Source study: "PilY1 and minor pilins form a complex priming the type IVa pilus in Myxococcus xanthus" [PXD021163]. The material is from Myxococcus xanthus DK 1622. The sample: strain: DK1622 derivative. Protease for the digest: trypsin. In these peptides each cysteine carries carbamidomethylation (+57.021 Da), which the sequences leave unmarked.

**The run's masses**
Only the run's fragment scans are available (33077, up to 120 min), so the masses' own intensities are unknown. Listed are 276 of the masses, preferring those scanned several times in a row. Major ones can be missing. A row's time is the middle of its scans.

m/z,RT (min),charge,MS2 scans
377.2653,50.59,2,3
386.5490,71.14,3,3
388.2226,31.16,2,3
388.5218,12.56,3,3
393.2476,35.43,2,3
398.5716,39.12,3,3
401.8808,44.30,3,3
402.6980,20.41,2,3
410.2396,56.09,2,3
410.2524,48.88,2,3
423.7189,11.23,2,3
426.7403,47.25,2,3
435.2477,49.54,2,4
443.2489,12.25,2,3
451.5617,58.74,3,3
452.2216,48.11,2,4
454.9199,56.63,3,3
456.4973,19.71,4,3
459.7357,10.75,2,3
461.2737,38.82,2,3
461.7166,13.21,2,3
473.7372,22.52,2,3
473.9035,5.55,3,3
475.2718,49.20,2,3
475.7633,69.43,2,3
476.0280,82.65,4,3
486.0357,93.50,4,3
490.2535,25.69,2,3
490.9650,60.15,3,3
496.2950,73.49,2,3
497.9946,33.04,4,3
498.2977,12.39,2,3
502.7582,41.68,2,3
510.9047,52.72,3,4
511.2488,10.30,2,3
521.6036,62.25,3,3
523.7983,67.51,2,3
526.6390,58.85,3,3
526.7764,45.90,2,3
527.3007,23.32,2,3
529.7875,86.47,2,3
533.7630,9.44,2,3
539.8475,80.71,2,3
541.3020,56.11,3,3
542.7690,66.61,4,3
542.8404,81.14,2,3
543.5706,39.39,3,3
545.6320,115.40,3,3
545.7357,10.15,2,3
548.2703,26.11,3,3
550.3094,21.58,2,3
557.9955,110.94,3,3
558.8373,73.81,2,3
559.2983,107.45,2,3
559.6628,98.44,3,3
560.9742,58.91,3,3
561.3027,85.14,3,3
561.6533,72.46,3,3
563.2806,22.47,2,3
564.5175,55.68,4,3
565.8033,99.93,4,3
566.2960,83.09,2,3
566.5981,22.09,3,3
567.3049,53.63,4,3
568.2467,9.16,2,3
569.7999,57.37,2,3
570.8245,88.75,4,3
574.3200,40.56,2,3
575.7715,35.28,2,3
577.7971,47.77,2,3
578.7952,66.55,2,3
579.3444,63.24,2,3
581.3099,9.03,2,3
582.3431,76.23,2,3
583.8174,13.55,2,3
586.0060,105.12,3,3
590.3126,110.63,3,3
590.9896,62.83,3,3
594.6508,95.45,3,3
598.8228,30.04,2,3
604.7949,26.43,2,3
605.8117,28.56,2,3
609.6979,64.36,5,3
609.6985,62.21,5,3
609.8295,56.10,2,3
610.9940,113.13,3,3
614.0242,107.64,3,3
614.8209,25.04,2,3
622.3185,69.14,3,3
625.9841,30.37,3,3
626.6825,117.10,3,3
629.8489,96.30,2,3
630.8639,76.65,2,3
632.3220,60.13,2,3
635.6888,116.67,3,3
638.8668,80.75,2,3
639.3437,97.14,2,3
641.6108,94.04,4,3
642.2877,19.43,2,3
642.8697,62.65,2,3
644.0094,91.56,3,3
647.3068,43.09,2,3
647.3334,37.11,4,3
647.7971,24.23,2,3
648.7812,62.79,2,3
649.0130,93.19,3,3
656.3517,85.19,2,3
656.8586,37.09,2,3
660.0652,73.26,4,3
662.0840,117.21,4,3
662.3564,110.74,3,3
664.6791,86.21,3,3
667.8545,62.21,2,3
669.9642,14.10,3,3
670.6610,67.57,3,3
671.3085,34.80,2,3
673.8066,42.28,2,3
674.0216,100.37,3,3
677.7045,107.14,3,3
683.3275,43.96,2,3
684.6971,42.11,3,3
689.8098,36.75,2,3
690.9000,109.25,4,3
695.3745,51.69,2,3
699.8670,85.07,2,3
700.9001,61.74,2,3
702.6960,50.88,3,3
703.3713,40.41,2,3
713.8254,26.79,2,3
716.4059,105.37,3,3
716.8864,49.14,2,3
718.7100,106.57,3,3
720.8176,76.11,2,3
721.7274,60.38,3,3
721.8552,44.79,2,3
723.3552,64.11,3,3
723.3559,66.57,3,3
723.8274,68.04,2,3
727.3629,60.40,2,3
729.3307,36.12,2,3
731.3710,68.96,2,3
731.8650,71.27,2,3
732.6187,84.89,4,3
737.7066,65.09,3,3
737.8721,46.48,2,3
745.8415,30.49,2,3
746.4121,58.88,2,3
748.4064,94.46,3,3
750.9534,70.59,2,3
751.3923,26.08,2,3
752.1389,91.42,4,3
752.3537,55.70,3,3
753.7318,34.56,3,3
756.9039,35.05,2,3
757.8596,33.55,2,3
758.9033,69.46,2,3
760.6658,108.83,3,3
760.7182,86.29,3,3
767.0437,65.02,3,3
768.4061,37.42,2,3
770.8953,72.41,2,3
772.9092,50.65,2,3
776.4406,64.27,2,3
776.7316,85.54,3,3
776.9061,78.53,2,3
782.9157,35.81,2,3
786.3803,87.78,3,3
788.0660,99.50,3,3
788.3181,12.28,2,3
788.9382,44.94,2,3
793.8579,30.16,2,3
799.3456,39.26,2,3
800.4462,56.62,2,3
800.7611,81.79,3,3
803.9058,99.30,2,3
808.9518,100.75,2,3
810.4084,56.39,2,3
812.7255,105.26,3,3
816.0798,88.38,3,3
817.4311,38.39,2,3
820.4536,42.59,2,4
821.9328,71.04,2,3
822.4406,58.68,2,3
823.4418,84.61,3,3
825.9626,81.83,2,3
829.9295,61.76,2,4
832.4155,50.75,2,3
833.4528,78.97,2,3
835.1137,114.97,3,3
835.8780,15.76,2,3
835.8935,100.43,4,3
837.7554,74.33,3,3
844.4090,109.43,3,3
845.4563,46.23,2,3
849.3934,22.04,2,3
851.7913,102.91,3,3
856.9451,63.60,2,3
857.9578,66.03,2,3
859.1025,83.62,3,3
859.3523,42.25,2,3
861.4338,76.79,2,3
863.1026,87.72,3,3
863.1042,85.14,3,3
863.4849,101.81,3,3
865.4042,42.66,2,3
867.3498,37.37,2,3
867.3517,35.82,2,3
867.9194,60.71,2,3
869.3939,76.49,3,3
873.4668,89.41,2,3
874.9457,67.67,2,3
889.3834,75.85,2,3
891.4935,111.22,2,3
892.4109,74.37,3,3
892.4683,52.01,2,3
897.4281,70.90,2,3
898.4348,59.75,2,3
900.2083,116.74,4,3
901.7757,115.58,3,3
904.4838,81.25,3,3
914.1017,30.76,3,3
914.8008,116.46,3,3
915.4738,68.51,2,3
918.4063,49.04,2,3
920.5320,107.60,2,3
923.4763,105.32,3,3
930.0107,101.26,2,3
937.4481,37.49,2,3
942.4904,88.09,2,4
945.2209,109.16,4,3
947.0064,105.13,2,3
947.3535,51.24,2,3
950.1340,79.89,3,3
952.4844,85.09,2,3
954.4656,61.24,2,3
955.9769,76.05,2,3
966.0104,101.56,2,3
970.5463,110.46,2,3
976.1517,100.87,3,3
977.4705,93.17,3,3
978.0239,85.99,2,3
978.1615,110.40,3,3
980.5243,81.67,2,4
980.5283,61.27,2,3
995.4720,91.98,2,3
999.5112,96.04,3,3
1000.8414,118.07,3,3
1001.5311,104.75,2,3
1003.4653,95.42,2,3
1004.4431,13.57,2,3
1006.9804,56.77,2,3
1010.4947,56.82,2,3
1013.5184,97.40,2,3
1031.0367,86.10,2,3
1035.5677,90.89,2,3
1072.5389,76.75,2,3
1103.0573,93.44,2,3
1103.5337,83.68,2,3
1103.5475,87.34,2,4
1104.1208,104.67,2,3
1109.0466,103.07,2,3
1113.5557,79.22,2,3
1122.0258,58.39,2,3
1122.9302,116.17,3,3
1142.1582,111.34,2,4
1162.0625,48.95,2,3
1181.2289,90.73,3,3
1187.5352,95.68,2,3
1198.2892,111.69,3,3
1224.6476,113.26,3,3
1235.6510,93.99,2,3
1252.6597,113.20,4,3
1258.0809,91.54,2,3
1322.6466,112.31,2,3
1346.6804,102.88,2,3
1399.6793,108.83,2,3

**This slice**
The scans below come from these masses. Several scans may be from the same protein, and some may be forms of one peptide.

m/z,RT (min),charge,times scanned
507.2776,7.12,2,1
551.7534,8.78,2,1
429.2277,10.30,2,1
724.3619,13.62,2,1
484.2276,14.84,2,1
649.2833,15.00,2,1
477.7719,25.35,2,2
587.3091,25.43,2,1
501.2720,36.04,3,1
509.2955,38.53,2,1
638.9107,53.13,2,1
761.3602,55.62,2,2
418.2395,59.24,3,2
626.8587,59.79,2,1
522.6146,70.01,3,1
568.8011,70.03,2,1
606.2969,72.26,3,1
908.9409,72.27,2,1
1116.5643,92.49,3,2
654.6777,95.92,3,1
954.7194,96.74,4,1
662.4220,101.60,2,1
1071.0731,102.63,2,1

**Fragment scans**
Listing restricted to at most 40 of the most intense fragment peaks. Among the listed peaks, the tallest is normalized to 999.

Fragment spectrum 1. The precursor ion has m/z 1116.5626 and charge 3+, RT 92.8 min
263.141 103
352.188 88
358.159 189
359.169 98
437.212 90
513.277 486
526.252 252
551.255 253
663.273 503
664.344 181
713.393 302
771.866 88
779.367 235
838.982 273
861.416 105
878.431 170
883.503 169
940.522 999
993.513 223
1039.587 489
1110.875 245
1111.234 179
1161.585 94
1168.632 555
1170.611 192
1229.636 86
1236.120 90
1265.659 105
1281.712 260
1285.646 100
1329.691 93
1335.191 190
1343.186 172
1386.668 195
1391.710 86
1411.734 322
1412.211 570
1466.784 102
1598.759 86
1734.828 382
Peptide candidates:
#1 LDEPAPPGSAHTGGVGFGFSGQLEVGGLSLPSGPR: 0.90
Source protein: Uncharacterized protein (MXAN_6751, Q1CXK5)
Peak labels: 513.277 -> y5; 713.393 -> y7; 883.503 -> y9; 940.522 -> y10; 1039.587 -> y11; 1168.632 -> y12; 1281.712 -> y13; 1466.784 -> y15; 1411.734 -> y30^2; 358.159 -> b3; 526.252 -> b5; 1386.668 -> b15; 1110.875 -> precursor-NH3^3; 551.255 -> internal PGSAHT

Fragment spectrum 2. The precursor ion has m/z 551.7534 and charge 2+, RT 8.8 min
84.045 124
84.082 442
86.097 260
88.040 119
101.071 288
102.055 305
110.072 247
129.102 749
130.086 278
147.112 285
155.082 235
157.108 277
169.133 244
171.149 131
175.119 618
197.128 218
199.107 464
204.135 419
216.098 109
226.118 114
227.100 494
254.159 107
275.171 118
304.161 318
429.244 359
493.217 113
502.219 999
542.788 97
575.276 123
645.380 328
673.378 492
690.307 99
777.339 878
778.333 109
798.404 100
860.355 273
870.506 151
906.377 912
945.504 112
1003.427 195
Peptide candidates:
#1 VPESDEEAAR: 0.99
Source protein: histidine kinase (MXAN_6951, Q1CX07)
Peak labels: 175.119 -> y1; 575.276 -> y5; 690.307 -> y6; 777.339 -> y7; 906.377 -> y8; 1003.427 -> y9; 502.219 -> y9^2; 197.128 -> b2; 157.108 -> y1-H2O; 493.217 -> y9-H2O^2; 169.133 -> a2; 84.045 -> immonium E-H2O; 88.040 -> immonium D; 102.055 -> immonium E

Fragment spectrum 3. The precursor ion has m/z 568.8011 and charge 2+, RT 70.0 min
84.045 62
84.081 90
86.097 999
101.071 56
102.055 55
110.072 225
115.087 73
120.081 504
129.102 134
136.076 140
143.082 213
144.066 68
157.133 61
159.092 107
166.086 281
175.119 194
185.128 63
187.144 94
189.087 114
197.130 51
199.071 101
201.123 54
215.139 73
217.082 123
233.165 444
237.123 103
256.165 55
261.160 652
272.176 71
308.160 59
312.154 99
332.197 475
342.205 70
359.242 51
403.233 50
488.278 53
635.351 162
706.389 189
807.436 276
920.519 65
Peptide candidates:
#1 DTLTAFEALR: 0.50
#2 DTITAFEALR: 0.50
Source protein: DNA polymerase III subunit delta' (holB, Q1D8K6)
Peak labels, assuming the first: 175.119 -> y1; 359.242 -> y3; 488.278 -> y4; 635.351 -> y5; 706.389 -> y6; 807.436 -> y7; 920.519 -> y8; 217.082 -> b2; 199.071 -> b2-H2O; 312.154 -> b3-H2O; 189.087 -> a2; 157.133 -> internal AL-CO; 185.128 -> internal AL; 187.144 -> internal TL-CO; 197.130 -> internal TL-H2O; 215.139 -> internal TL; 84.045 -> immonium E-H2O; 86.097 -> immonium L/I; 102.055 -> immonium E; 120.081 -> immonium F

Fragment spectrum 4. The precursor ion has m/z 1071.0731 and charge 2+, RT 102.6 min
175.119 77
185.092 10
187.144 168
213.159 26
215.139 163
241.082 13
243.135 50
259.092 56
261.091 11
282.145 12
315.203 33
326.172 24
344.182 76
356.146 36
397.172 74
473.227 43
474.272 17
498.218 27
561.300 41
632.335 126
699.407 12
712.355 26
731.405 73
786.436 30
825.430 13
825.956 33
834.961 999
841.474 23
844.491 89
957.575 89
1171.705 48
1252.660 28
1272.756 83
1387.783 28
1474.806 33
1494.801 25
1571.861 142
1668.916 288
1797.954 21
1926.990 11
Peptide candidates:
#1 TLEEPPSDTTIILVASAIDR: 0.50
#2 TLEEPPSDTTLILVASAIDR: 0.50
Source protein: DNA polymerase III subunit delta' (holB, Q1D8K6)
Peak labels, assuming the first: 175.119 -> y1; 474.272 -> y4; 561.300 -> y5; 632.335 -> y6; 731.405 -> y7; 844.491 -> y8; 957.575 -> y9; 1171.705 -> y11; 1272.756 -> y12; 1387.783 -> y13; 1474.806 -> y14; 1571.861 -> y15; 786.436 -> y15^2; 1668.916 -> y16; 834.961 -> y16^2; 1797.954 -> y17; 1926.990 -> y18; 215.139 -> b2; 344.182 -> b3; 473.227 -> b4; 825.956 -> y16-H2O^2; 326.172 -> b3-H2O; 187.144 -> a2; 185.092 -> internal PS; 213.159 -> internal LV; 241.082 -> internal EE-H2O; 243.135 -> internal LE; 259.092 -> internal EE; 282.145 -> internal PPS; 356.146 -> internal EEP; 397.172 -> internal PPSD; 498.218 -> internal PPSDT

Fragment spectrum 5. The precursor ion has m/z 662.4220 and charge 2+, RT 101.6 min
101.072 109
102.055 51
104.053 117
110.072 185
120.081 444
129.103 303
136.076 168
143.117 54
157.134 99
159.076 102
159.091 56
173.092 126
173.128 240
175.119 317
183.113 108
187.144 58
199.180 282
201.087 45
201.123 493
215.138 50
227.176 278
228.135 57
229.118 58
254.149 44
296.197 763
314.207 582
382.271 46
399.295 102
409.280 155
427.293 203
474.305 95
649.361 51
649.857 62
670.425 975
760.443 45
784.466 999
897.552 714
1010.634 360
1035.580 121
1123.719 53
Peptide candidates:
#1 LSLLLNPVSLVR: 0.99
Source protein: histidine kinase (MXAN_6951, Q1CX07)
Peak labels: 175.119 -> y1; 474.305 -> y4; 670.425 -> y6; 784.466 -> y7; 897.552 -> y8; 1010.634 -> y9; 1123.719 -> y10; 201.123 -> b2; 314.207 -> b3; 427.293 -> b4; 183.113 -> b2-H2O; 296.197 -> b3-H2O; 409.280 -> b4-H2O; 173.128 -> a2; 399.295 -> a4; 199.180 -> internal LL-CO; 227.176 -> internal LL; 228.135 -> internal LN

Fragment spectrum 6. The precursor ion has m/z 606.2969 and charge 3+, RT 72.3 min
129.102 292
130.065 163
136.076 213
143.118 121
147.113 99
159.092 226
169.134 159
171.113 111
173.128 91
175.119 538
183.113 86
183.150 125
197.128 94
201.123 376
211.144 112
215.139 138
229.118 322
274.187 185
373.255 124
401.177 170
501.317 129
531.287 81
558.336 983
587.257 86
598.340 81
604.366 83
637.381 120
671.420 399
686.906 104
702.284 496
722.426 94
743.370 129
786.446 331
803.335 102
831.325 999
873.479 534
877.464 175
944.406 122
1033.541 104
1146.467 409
Peptide candidates:
#1 REDWDELSDLGQVVR: 0.99
Source protein: Uncharacterized protein (MXAN_6751, Q1CXK5)
Peak labels: 175.119 -> y1; 274.187 -> y2; 373.255 -> y3; 501.317 -> y4; 558.336 -> y5; 671.420 -> y6; 786.446 -> y7; 873.479 -> y8; 401.177 -> b3; 587.257 -> b4; 702.284 -> b5; 831.325 -> b6; 944.406 -> b7; 1146.467 -> b9; 803.335 -> a6; 143.118 -> internal LG-CO; 171.113 -> internal LG; 173.128 -> internal LS-CO; 183.113 -> internal LS-H2O; 201.123 -> internal LS; 229.118 -> internal DL; 159.092 -> immonium W

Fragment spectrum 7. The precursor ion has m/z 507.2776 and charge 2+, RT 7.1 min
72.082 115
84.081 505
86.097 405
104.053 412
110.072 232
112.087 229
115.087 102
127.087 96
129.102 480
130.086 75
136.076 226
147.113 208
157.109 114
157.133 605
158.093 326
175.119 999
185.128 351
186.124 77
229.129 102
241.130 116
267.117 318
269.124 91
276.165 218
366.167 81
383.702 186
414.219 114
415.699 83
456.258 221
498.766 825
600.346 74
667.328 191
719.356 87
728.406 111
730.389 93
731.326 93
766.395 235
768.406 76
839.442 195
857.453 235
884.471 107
Peptide candidates:
#1 REGAPVSAAR: 0.99
Source protein: Uncharacterized protein (MXAN_6751, Q1CXK5)
Peak labels: 175.119 -> y1; 600.346 -> y6; 728.406 -> y8; 857.453 -> y9; 768.406 -> b8; 839.442 -> b9; 157.109 -> y1-H2O; 158.093 -> y1-NH3; 229.129 -> y2-NH3; 269.124 -> b2-NH3; 498.766 -> precursor-NH3^2; 72.082 -> immonium V; 112.087 -> immonium R-NH3

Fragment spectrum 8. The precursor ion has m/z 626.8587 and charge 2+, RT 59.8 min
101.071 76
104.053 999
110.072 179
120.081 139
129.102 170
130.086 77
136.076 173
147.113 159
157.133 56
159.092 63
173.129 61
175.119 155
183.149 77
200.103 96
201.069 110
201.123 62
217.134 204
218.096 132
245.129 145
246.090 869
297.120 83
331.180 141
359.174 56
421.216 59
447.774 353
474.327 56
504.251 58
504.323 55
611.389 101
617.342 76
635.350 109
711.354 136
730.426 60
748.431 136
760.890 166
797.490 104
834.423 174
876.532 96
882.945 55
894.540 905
Peptide candidates:
#1 GGMLPSVHTLLK: 0.99
Source protein: DNA-binding protein (MXAN_0228, Q1DFR3)
Peak labels: 147.113 -> y1; 474.327 -> y4; 611.389 -> y5; 797.490 -> y7; 894.540 -> y8; 447.774 -> y8^2; 504.323 -> y9^2; 246.090 -> b3; 359.174 -> b4; 129.102 -> y1-H2O; 130.086 -> y1-NH3; 876.532 -> y8-H2O; 218.096 -> a3; 331.180 -> a4; 421.216 -> internal PSVH; 635.350 -> internal PSVHTL; 104.053 -> immonium M; 110.072 -> immonium H

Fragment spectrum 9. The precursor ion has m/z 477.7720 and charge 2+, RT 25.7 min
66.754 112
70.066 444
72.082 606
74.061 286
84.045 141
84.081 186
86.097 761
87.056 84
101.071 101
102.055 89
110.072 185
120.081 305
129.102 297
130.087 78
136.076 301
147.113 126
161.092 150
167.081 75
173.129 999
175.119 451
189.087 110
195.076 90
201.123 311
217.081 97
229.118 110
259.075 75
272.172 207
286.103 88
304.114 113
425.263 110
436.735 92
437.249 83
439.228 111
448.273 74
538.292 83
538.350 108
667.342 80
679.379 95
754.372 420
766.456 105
Peptide candidates:
#1 TSDILLHR: 0.99
Source protein: DNA polymerase III subunit delta' (holB, Q1D8K6)
Peak labels: 175.119 -> y1; 425.263 -> y3; 538.350 -> y4; 766.456 -> y6; 189.087 -> b2; 304.114 -> b3; 286.103 -> b3-H2O; 74.061 -> a1; 161.092 -> a2; 86.097 -> immonium L/I; 110.072 -> immonium H

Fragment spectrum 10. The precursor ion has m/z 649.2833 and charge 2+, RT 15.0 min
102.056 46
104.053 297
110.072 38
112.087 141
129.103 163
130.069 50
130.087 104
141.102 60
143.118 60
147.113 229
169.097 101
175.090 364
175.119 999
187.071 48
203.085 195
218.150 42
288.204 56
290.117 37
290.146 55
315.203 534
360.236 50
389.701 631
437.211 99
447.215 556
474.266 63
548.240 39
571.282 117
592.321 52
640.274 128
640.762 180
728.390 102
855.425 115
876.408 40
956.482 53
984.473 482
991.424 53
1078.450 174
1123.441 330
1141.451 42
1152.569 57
Peptide candidates:
#1 MASDDANRFDR: 0.99
Source protein: Uncharacterized protein (MXAN_6751, Q1CXK5)
Peak labels: 175.119 -> y1; 290.146 -> y2; 437.211 -> y3; 389.701 -> y6^2; 447.215 -> y7^2; 548.240 -> y9^2; 203.085 -> b2; 290.117 -> b3; 1123.441 -> b10; 991.424 -> y8-NH3; 1078.450 -> y9-NH3; 175.090 -> a2; 640.274 -> precursor-H2O^2; 104.053 -> immonium M; 112.087 -> immonium R-NH3
Likely co-fragmented peptide: DALRDGQVEPAK/2 at m/z 649.84, with 147.113 -> y1; 187.071 -> b2; 218.150 -> y2; 315.203 -> y3; 571.282 -> b5; 728.390 -> y7; 984.473 -> b9; 1152.569 -> b11

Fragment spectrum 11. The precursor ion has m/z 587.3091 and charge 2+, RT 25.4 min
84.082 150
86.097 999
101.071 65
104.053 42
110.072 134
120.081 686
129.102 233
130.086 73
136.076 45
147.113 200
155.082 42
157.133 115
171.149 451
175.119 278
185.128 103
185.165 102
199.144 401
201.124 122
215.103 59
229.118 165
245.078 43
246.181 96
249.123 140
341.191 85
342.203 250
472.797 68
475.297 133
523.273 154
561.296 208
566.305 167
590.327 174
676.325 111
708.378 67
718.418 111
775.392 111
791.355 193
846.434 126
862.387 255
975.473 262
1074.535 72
Peptide candidates:
#1 VVLADDSPTTR: 0.99
Source protein: histidine kinase (MXAN_6951, Q1CX07)
Peak labels: 175.119 -> y1; 561.296 -> y5; 676.325 -> y6; 791.355 -> y7; 862.387 -> y8; 975.473 -> y9; 1074.535 -> y10; 199.144 -> b2; 171.149 -> a2; 157.133 -> internal LA-CO; 185.128 -> internal LA; 86.097 -> immonium L/I

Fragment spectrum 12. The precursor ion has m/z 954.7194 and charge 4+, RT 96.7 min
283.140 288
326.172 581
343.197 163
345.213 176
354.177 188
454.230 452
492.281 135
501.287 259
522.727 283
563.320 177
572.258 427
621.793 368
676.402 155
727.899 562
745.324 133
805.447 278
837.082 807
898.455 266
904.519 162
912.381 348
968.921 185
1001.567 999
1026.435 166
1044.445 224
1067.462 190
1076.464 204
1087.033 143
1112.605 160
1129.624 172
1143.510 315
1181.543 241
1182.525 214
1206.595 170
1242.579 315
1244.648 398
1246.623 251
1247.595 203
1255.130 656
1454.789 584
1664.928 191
Peptide candidates:
#1 KTDHTCATEVVMDGYDINTPLPLDQPVEIAFTPK: 0.90
Source protein: EfeO-type cupredoxin-like domain-containing protein (MXAN_5794, Q1D092)
Peak labels: 345.213 -> y3; 492.281 -> y4; 563.320 -> y5; 676.402 -> y6; 805.447 -> y7; 904.519 -> y8; 1001.567 -> y9; 501.287 -> y9^2; 1129.624 -> y10; 1244.648 -> y11; 1454.789 -> y13; 727.899 -> y13^2; 1664.928 -> y15; 1044.445 -> b9; 522.727 -> b9^2; 1143.510 -> b10; 572.258 -> b10^2; 1242.579 -> b11; 621.793 -> b11^2; 912.381 -> b16^2; 968.921 -> b17^2; 1076.464 -> b19^2; 1181.543 -> b21^2; 1112.605 -> y10-NH3; 283.140 -> b5-H2O^2; 1026.435 -> b9-H2O; 1067.462 -> b19-H2O^2; 326.172 -> internal PLD; 454.230 -> internal PLDQ

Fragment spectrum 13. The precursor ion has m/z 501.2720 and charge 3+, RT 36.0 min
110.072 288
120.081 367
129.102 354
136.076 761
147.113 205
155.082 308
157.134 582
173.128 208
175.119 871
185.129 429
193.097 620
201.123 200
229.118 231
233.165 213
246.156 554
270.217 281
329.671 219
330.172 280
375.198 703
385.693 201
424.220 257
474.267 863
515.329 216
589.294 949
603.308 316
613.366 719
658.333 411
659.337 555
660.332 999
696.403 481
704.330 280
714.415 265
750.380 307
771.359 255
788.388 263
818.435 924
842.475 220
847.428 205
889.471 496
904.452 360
Peptide candidates:
#1 TRLELTQADVAER: 0.99
Source protein: DNA-binding protein (MXAN_0228, Q1DFR3)
Peak labels: 175.119 -> y1; 375.198 -> y3; 474.267 -> y4; 589.294 -> y5; 660.332 -> y6; 788.388 -> y7; 613.366 -> b5; 714.415 -> b6; 842.475 -> b7; 771.359 -> y7-NH3; 385.693 -> y7-H2O^2; 696.403 -> b6-H2O
Likely co-fragmented peptide: PGPFIEDAR/2 at m/z 501.26, with 155.082 -> b2; 246.156 -> y2; 603.308 -> y5; 750.380 -> y6; 847.428 -> y7; 904.452 -> y8

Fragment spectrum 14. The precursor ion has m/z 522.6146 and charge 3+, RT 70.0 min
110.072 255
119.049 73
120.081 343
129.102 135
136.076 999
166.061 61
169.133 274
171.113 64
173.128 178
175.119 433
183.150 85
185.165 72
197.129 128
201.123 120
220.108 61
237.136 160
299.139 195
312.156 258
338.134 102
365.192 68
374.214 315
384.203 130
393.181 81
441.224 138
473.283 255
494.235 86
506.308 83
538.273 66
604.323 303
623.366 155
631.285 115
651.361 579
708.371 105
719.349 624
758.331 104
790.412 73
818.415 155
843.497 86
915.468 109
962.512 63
Peptide candidates:
#1 VHFGPLPVDMVAQR: 0.99
Source protein: DNA polymerase III subunit delta' (holB, Q1D8K6)
Peak labels: 175.119 -> y1; 374.214 -> y3; 473.283 -> y4; 604.323 -> y5; 719.349 -> y6; 818.415 -> y7; 915.468 -> y8; 237.136 -> b2; 384.203 -> b3; 441.224 -> b4; 538.273 -> b5; 651.361 -> b6; 962.512 -> b9; 623.366 -> a6; 169.133 -> internal PV-CO; 171.113 -> internal VA; 197.129 -> internal PV; 312.156 -> internal PVD; 110.072 -> immonium H; 120.081 -> immonium F

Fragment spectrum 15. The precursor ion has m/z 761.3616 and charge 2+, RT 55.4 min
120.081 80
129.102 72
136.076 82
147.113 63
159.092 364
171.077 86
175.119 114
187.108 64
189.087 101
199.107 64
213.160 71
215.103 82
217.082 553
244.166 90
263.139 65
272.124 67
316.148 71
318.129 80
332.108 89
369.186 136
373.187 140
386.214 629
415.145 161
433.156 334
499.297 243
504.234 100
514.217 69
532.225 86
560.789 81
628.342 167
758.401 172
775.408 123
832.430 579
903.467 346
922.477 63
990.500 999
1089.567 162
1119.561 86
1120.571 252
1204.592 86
Peptide candidates:
#1 TDTDVSAGFELPGGR: 0.99
Source protein: Uncharacterized protein (MXAN_6751, Q1CXK5)
Peak labels: 175.119 -> y1; 386.214 -> y4; 499.297 -> y5; 628.342 -> y6; 775.408 -> y7; 832.430 -> y8; 903.467 -> y9; 990.500 -> y10; 1089.567 -> y11; 1204.592 -> y12; 217.082 -> b2; 318.129 -> b3; 433.156 -> b4; 532.225 -> b5; 369.186 -> y4-NH3; 415.145 -> b4-H2O; 514.217 -> b5-H2O; 189.087 -> a2; 187.108 -> internal VS; 215.103 -> internal DV; 316.148 -> internal TDV; 332.108 -> internal DTD; 120.081 -> immonium F

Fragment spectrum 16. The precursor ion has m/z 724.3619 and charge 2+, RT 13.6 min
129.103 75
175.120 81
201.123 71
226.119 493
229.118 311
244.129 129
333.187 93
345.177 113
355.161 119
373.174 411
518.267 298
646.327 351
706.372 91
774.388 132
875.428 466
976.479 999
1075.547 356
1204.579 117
Peptide candidates:
#1 GSVEVTTQQGQGTR: 0.99
Source protein: histidine kinase (MXAN_6951, Q1CX07)
Peak labels: 175.120 -> y1; 333.187 -> y3; 518.267 -> y5; 646.327 -> y6; 774.388 -> y7; 875.428 -> y8; 976.479 -> y9; 1075.547 -> y10; 1204.579 -> y11; 244.129 -> b3; 373.174 -> b4; 226.119 -> b3-H2O; 355.161 -> b4-H2O; 345.177 -> a4; 201.123 -> internal VT; 229.118 -> internal VE

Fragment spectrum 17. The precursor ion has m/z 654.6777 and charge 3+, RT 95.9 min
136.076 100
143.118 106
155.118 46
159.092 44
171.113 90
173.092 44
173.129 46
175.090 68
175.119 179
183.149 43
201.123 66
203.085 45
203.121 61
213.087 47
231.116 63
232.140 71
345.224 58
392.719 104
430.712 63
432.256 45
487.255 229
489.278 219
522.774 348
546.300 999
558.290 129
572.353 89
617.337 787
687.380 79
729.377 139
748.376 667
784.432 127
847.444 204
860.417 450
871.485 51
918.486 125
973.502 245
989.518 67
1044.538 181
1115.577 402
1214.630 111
Peptide candidates:
#1 KLDAETAMLAAVMAGGSLGR: 0.99
Source protein: DNA polymerase III subunit delta' (holB, Q1D8K6)
Peak labels: 175.119 -> y1; 232.140 -> y2; 345.224 -> y3; 432.256 -> y4; 489.278 -> y5; 546.300 -> y6; 617.337 -> y7; 748.376 -> y8; 847.444 -> y9; 918.486 -> y10; 989.518 -> y11; 729.377 -> b7; 860.417 -> b8; 430.712 -> b8^2; 973.502 -> b9; 487.255 -> b9^2; 1044.538 -> b10; 522.774 -> b10^2; 1115.577 -> b11; 558.290 -> b11^2; 143.118 -> internal AV-CO; 171.113 -> internal AV; 173.092 -> internal TA; 173.129 -> internal SL-CO; 175.090 -> internal AM-CO; 201.123 -> internal SL; 203.085 -> internal AM; 203.121 -> internal VM-CO; 231.116 -> internal VM

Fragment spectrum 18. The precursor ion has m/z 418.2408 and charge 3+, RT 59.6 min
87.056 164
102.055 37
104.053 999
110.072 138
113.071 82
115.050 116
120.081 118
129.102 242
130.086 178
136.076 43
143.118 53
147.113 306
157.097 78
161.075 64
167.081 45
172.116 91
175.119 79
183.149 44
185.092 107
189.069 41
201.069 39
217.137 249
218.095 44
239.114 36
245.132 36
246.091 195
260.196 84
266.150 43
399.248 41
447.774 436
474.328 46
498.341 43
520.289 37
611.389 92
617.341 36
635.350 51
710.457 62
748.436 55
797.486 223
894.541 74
The same neutral mass as scan 8, at another charge and at about the same time. Recurring here: that scan's b3, y1, y4, y5, y7, y8 and y8^2.
Peptide candidates:
#1 GGMLPSVHTLLK: 0.99
Source protein: DNA-binding protein (MXAN_0228, Q1DFR3)
Peak labels: 147.113 -> y1; 260.196 -> y2; 474.328 -> y4; 611.389 -> y5; 710.457 -> y6; 797.486 -> y7; 399.248 -> y7^2; 894.541 -> y8; 447.774 -> y8^2; 115.050 -> b2; 246.091 -> b3; 129.102 -> y1-H2O; 130.086 -> y1-NH3; 87.056 -> a2; 218.095 -> a3; 157.097 -> internal PS-CO; 161.075 -> internal GM-CO; 167.081 -> internal PS-H2O; 185.092 -> internal PS; 189.069 -> internal GM; 217.137 -> internal ML-CO; 239.114 -> internal HT; 245.132 -> internal ML; 635.350 -> internal PSVHTL; 104.053 -> immonium M; 110.072 -> immonium H

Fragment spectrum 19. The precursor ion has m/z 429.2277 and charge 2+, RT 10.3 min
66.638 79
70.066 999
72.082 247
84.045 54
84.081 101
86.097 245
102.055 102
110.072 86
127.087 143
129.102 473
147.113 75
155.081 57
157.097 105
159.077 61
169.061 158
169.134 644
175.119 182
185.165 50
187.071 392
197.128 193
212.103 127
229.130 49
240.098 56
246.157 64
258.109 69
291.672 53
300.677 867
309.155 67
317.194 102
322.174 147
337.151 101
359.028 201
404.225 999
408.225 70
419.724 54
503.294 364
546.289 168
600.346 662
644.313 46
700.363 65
Peptide candidates:
#1 EGAPVSAAR: 0.99
Source protein: Uncharacterized protein (MXAN_6751, Q1CXK5)
Peak labels: 175.119 -> y1; 246.157 -> y2; 317.194 -> y3; 404.225 -> y4; 503.294 -> y5; 600.346 -> y6; 300.677 -> y6^2; 187.071 -> b2; 258.109 -> b3; 229.130 -> y2-NH3; 291.672 -> y6-H2O^2; 169.061 -> b2-H2O; 240.098 -> b3-H2O; 337.151 -> b4-H2O; 102.055 -> a1; 159.077 -> a2; 169.134 -> internal PV-CO; 197.128 -> internal PV; 70.066 -> immonium P; 72.082 -> immonium V; 84.045 -> immonium E-H2O

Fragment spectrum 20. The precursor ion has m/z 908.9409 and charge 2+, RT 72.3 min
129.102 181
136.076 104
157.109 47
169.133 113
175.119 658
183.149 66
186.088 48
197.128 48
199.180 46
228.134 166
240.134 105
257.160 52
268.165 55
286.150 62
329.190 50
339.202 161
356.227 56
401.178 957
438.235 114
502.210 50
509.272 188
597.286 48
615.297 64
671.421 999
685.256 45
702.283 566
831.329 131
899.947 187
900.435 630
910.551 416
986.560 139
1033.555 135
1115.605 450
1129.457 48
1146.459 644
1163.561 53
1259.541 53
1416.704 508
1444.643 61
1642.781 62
The same neutral mass as scan 6, at another charge and at about the same time. The peaks in common include scan 6's b3, b5, b6, b9, y1 and y6.
Peptide candidates:
#1 REDWDELSDLGQVVR: 0.99
Source protein: Uncharacterized protein (MXAN_6751, Q1CXK5)
Peak labels: 175.119 -> y1; 671.421 -> y6; 986.560 -> y9; 1115.605 -> y10; 1416.704 -> y12; 286.150 -> b2; 401.178 -> b3; 702.283 -> b5; 831.329 -> b6; 1146.459 -> b9; 1259.541 -> b10; 1444.643 -> b12; 1642.781 -> b14; 157.109 -> y1-H2O; 257.160 -> y2-NH3; 356.227 -> y3-NH3; 685.256 -> b5-NH3; 1129.457 -> b9-NH3; 899.947 -> precursor-H2O^2; 900.435 -> precursor-NH3^2; 186.088 -> internal GQ; 228.134 -> internal QV

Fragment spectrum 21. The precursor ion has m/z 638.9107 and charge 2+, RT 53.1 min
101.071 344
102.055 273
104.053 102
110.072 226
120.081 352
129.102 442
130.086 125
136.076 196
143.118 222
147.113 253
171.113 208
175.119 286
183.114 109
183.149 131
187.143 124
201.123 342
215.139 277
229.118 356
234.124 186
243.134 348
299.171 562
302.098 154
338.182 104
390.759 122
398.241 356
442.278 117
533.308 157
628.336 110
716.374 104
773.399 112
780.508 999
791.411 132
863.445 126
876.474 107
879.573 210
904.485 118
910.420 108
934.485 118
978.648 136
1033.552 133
Peptide candidates:
#1 GLQVVPLKPGLR: 0.99
Source protein: Discoidin domain-containing protein (MXAN_4911, Q1D2Q5)
Peak labels: 175.119 -> y1; 442.278 -> y4; 780.508 -> y7; 390.759 -> y7^2; 879.573 -> y8; 978.648 -> y9; 171.113 -> b2; 299.171 -> b3; 398.241 -> b4; 143.118 -> a2; 101.071 -> immonium Q

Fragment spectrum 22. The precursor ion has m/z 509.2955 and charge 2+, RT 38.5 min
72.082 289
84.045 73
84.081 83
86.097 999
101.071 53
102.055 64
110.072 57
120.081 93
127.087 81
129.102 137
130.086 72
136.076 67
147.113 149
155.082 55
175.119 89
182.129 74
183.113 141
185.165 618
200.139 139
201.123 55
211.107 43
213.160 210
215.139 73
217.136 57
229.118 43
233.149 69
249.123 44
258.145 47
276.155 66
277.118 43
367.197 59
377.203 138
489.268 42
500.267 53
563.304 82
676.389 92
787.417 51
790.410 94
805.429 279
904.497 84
Peptide candidates:
#1 IVELSVTEK: 0.99
Source protein: EfeO-type cupredoxin-like domain-containing protein (MXAN_5794, Q1D092)
Peak labels: 147.113 -> y1; 276.155 -> y2; 377.203 -> y3; 563.304 -> y5; 676.389 -> y6; 805.429 -> y7; 904.497 -> y8; 213.160 -> b2; 129.102 -> y1-H2O; 130.086 -> y1-NH3; 258.145 -> y2-H2O; 787.417 -> y7-H2O; 185.165 -> a2; 183.113 -> internal LS-H2O; 201.123 -> internal LS; 211.107 -> internal VE-H2O; 229.118 -> internal VE; 72.082 -> immonium V; 84.045 -> immonium E-H2O; 84.081 -> immonium K-NH3; 86.097 -> immonium L/I; 102.055 -> immonium E

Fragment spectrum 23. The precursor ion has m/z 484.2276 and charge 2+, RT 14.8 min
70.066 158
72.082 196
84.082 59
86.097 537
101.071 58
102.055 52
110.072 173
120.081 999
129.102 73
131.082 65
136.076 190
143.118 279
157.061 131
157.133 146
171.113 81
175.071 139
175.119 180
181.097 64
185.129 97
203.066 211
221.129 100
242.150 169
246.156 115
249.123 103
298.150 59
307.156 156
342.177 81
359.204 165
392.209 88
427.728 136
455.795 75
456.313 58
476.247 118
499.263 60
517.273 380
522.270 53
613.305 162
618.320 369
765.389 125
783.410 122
Peptide candidates:
#1 SDFTGTPSR: 0.99
Source protein: DNA polymerase III subunit delta' (holB, Q1D8K6)
Peak labels: 175.119 -> y1; 359.204 -> y3; 517.273 -> y5; 618.320 -> y6; 765.389 -> y7; 203.066 -> b2; 342.177 -> y3-NH3; 499.263 -> y5-H2O; 175.071 -> a2; 221.129 -> internal FT-CO; 249.123 -> internal FT; 70.066 -> immonium P; 120.081 -> immonium F
Likely co-fragmented peptide: LAGLHTEAR/2 at m/z 484.27, with 185.129 -> b2; 242.150 -> b3; 246.156 -> y2; 476.247 -> y4; 613.305 -> y5; 783.410 -> y7

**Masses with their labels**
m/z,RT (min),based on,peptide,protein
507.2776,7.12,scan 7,REGAPVSAAR,Uncharacterized protein (Q1CXK5)
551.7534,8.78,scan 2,VPESDEEAAR,histidine kinase (Q1CX07)
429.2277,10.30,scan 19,EGAPVSAAR,Uncharacterized protein (Q1CXK5)
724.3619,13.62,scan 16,GSVEVTTQQGQGTR,histidine kinase (Q1CX07)
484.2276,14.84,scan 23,SDFTGTPSR,holB
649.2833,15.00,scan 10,MASDDANRFDR,Uncharacterized protein (Q1CXK5)
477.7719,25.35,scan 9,TSDILLHR,holB
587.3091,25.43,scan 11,VVLADDSPTTR,histidine kinase (Q1CX07)
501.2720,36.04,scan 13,TRLELTQADVAER,DNA-binding protein (Q1DFR3)
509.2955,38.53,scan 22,IVELSVTEK,EfeO-type cupredoxin-like domain-containing protein (Q1D092)
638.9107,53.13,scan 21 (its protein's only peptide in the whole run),GLQVVPLKPGLR,Discoidin domain-containing protein (Q1D2Q5) (rests on one peptide)
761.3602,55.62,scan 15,TDTDVSAGFELPGGR,Uncharacterized protein (Q1CXK5)
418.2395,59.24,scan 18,GGMLPSVHTLLK,DNA-binding protein (Q1DFR3)
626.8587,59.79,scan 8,GGMLPSVHTLLK,DNA-binding protein (Q1DFR3)
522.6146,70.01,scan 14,VHFGPLPVDMVAQR,holB
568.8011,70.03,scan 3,DTLTAFEALR (I or L uncertain),holB
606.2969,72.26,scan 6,REDWDELSDLGQVVR,Uncharacterized protein (Q1CXK5)
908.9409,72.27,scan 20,REDWDELSDLGQVVR,Uncharacterized protein (Q1CXK5)
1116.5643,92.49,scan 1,LDEPAPPGSAHTGGVGFGFSGQLEVGGLSLPSGPR,Uncharacterized protein (Q1CXK5)
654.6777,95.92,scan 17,KLDAETAMLAAVMAGGSLGR,holB
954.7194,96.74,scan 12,KTDHTCATEVVMDGYDINTPLPLDQPVEIAFTPK,EfeO-type cupredoxin-like domain-containing protein (Q1D092)
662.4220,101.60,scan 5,LSLLLNPVSLVR,histidine kinase (Q1CX07)
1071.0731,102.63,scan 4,TLEEPPSDTTIILVASAIDR (I or L uncertain),holB

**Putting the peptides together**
- Scans 1, 6, 7, 10, 15, 19 and 20: 6 peptides of Uncharacterized protein (MXAN_6751, Q1CXK5). These scans cover residues 37-81, 132-146, 226-236 and 390-404 of its 470 residues.
- Scans 2, 5, 11 and 16: 4 peptides of histidine kinase (MXAN_6951, Q1CX07). These scans cover residues 390-399, 434-447, 576-587 and 610-620 of its 726 residues.
- Scans 3, 4, 9, 14, 17 and 23: 6 peptides of DNA polymerase III subunit delta' (holB, Q1D8K6). These scans cover residues 95-103, 148-167, 179-192, 198-217, 231-240 and 302-309 of its 344 residues.
- Scans 8, 13 and 18: 2 peptides of DNA-binding protein (MXAN_0228, Q1DFR3). These scans cover residues 18-30 and 44-55 of its 122 residues.
- Scans 12 and 22: 2 peptides of EfeO-type cupredoxin-like domain-containing protein (MXAN_5794, Q1D092). These scans cover residues 51-59 and 81-114 of its 136 residues.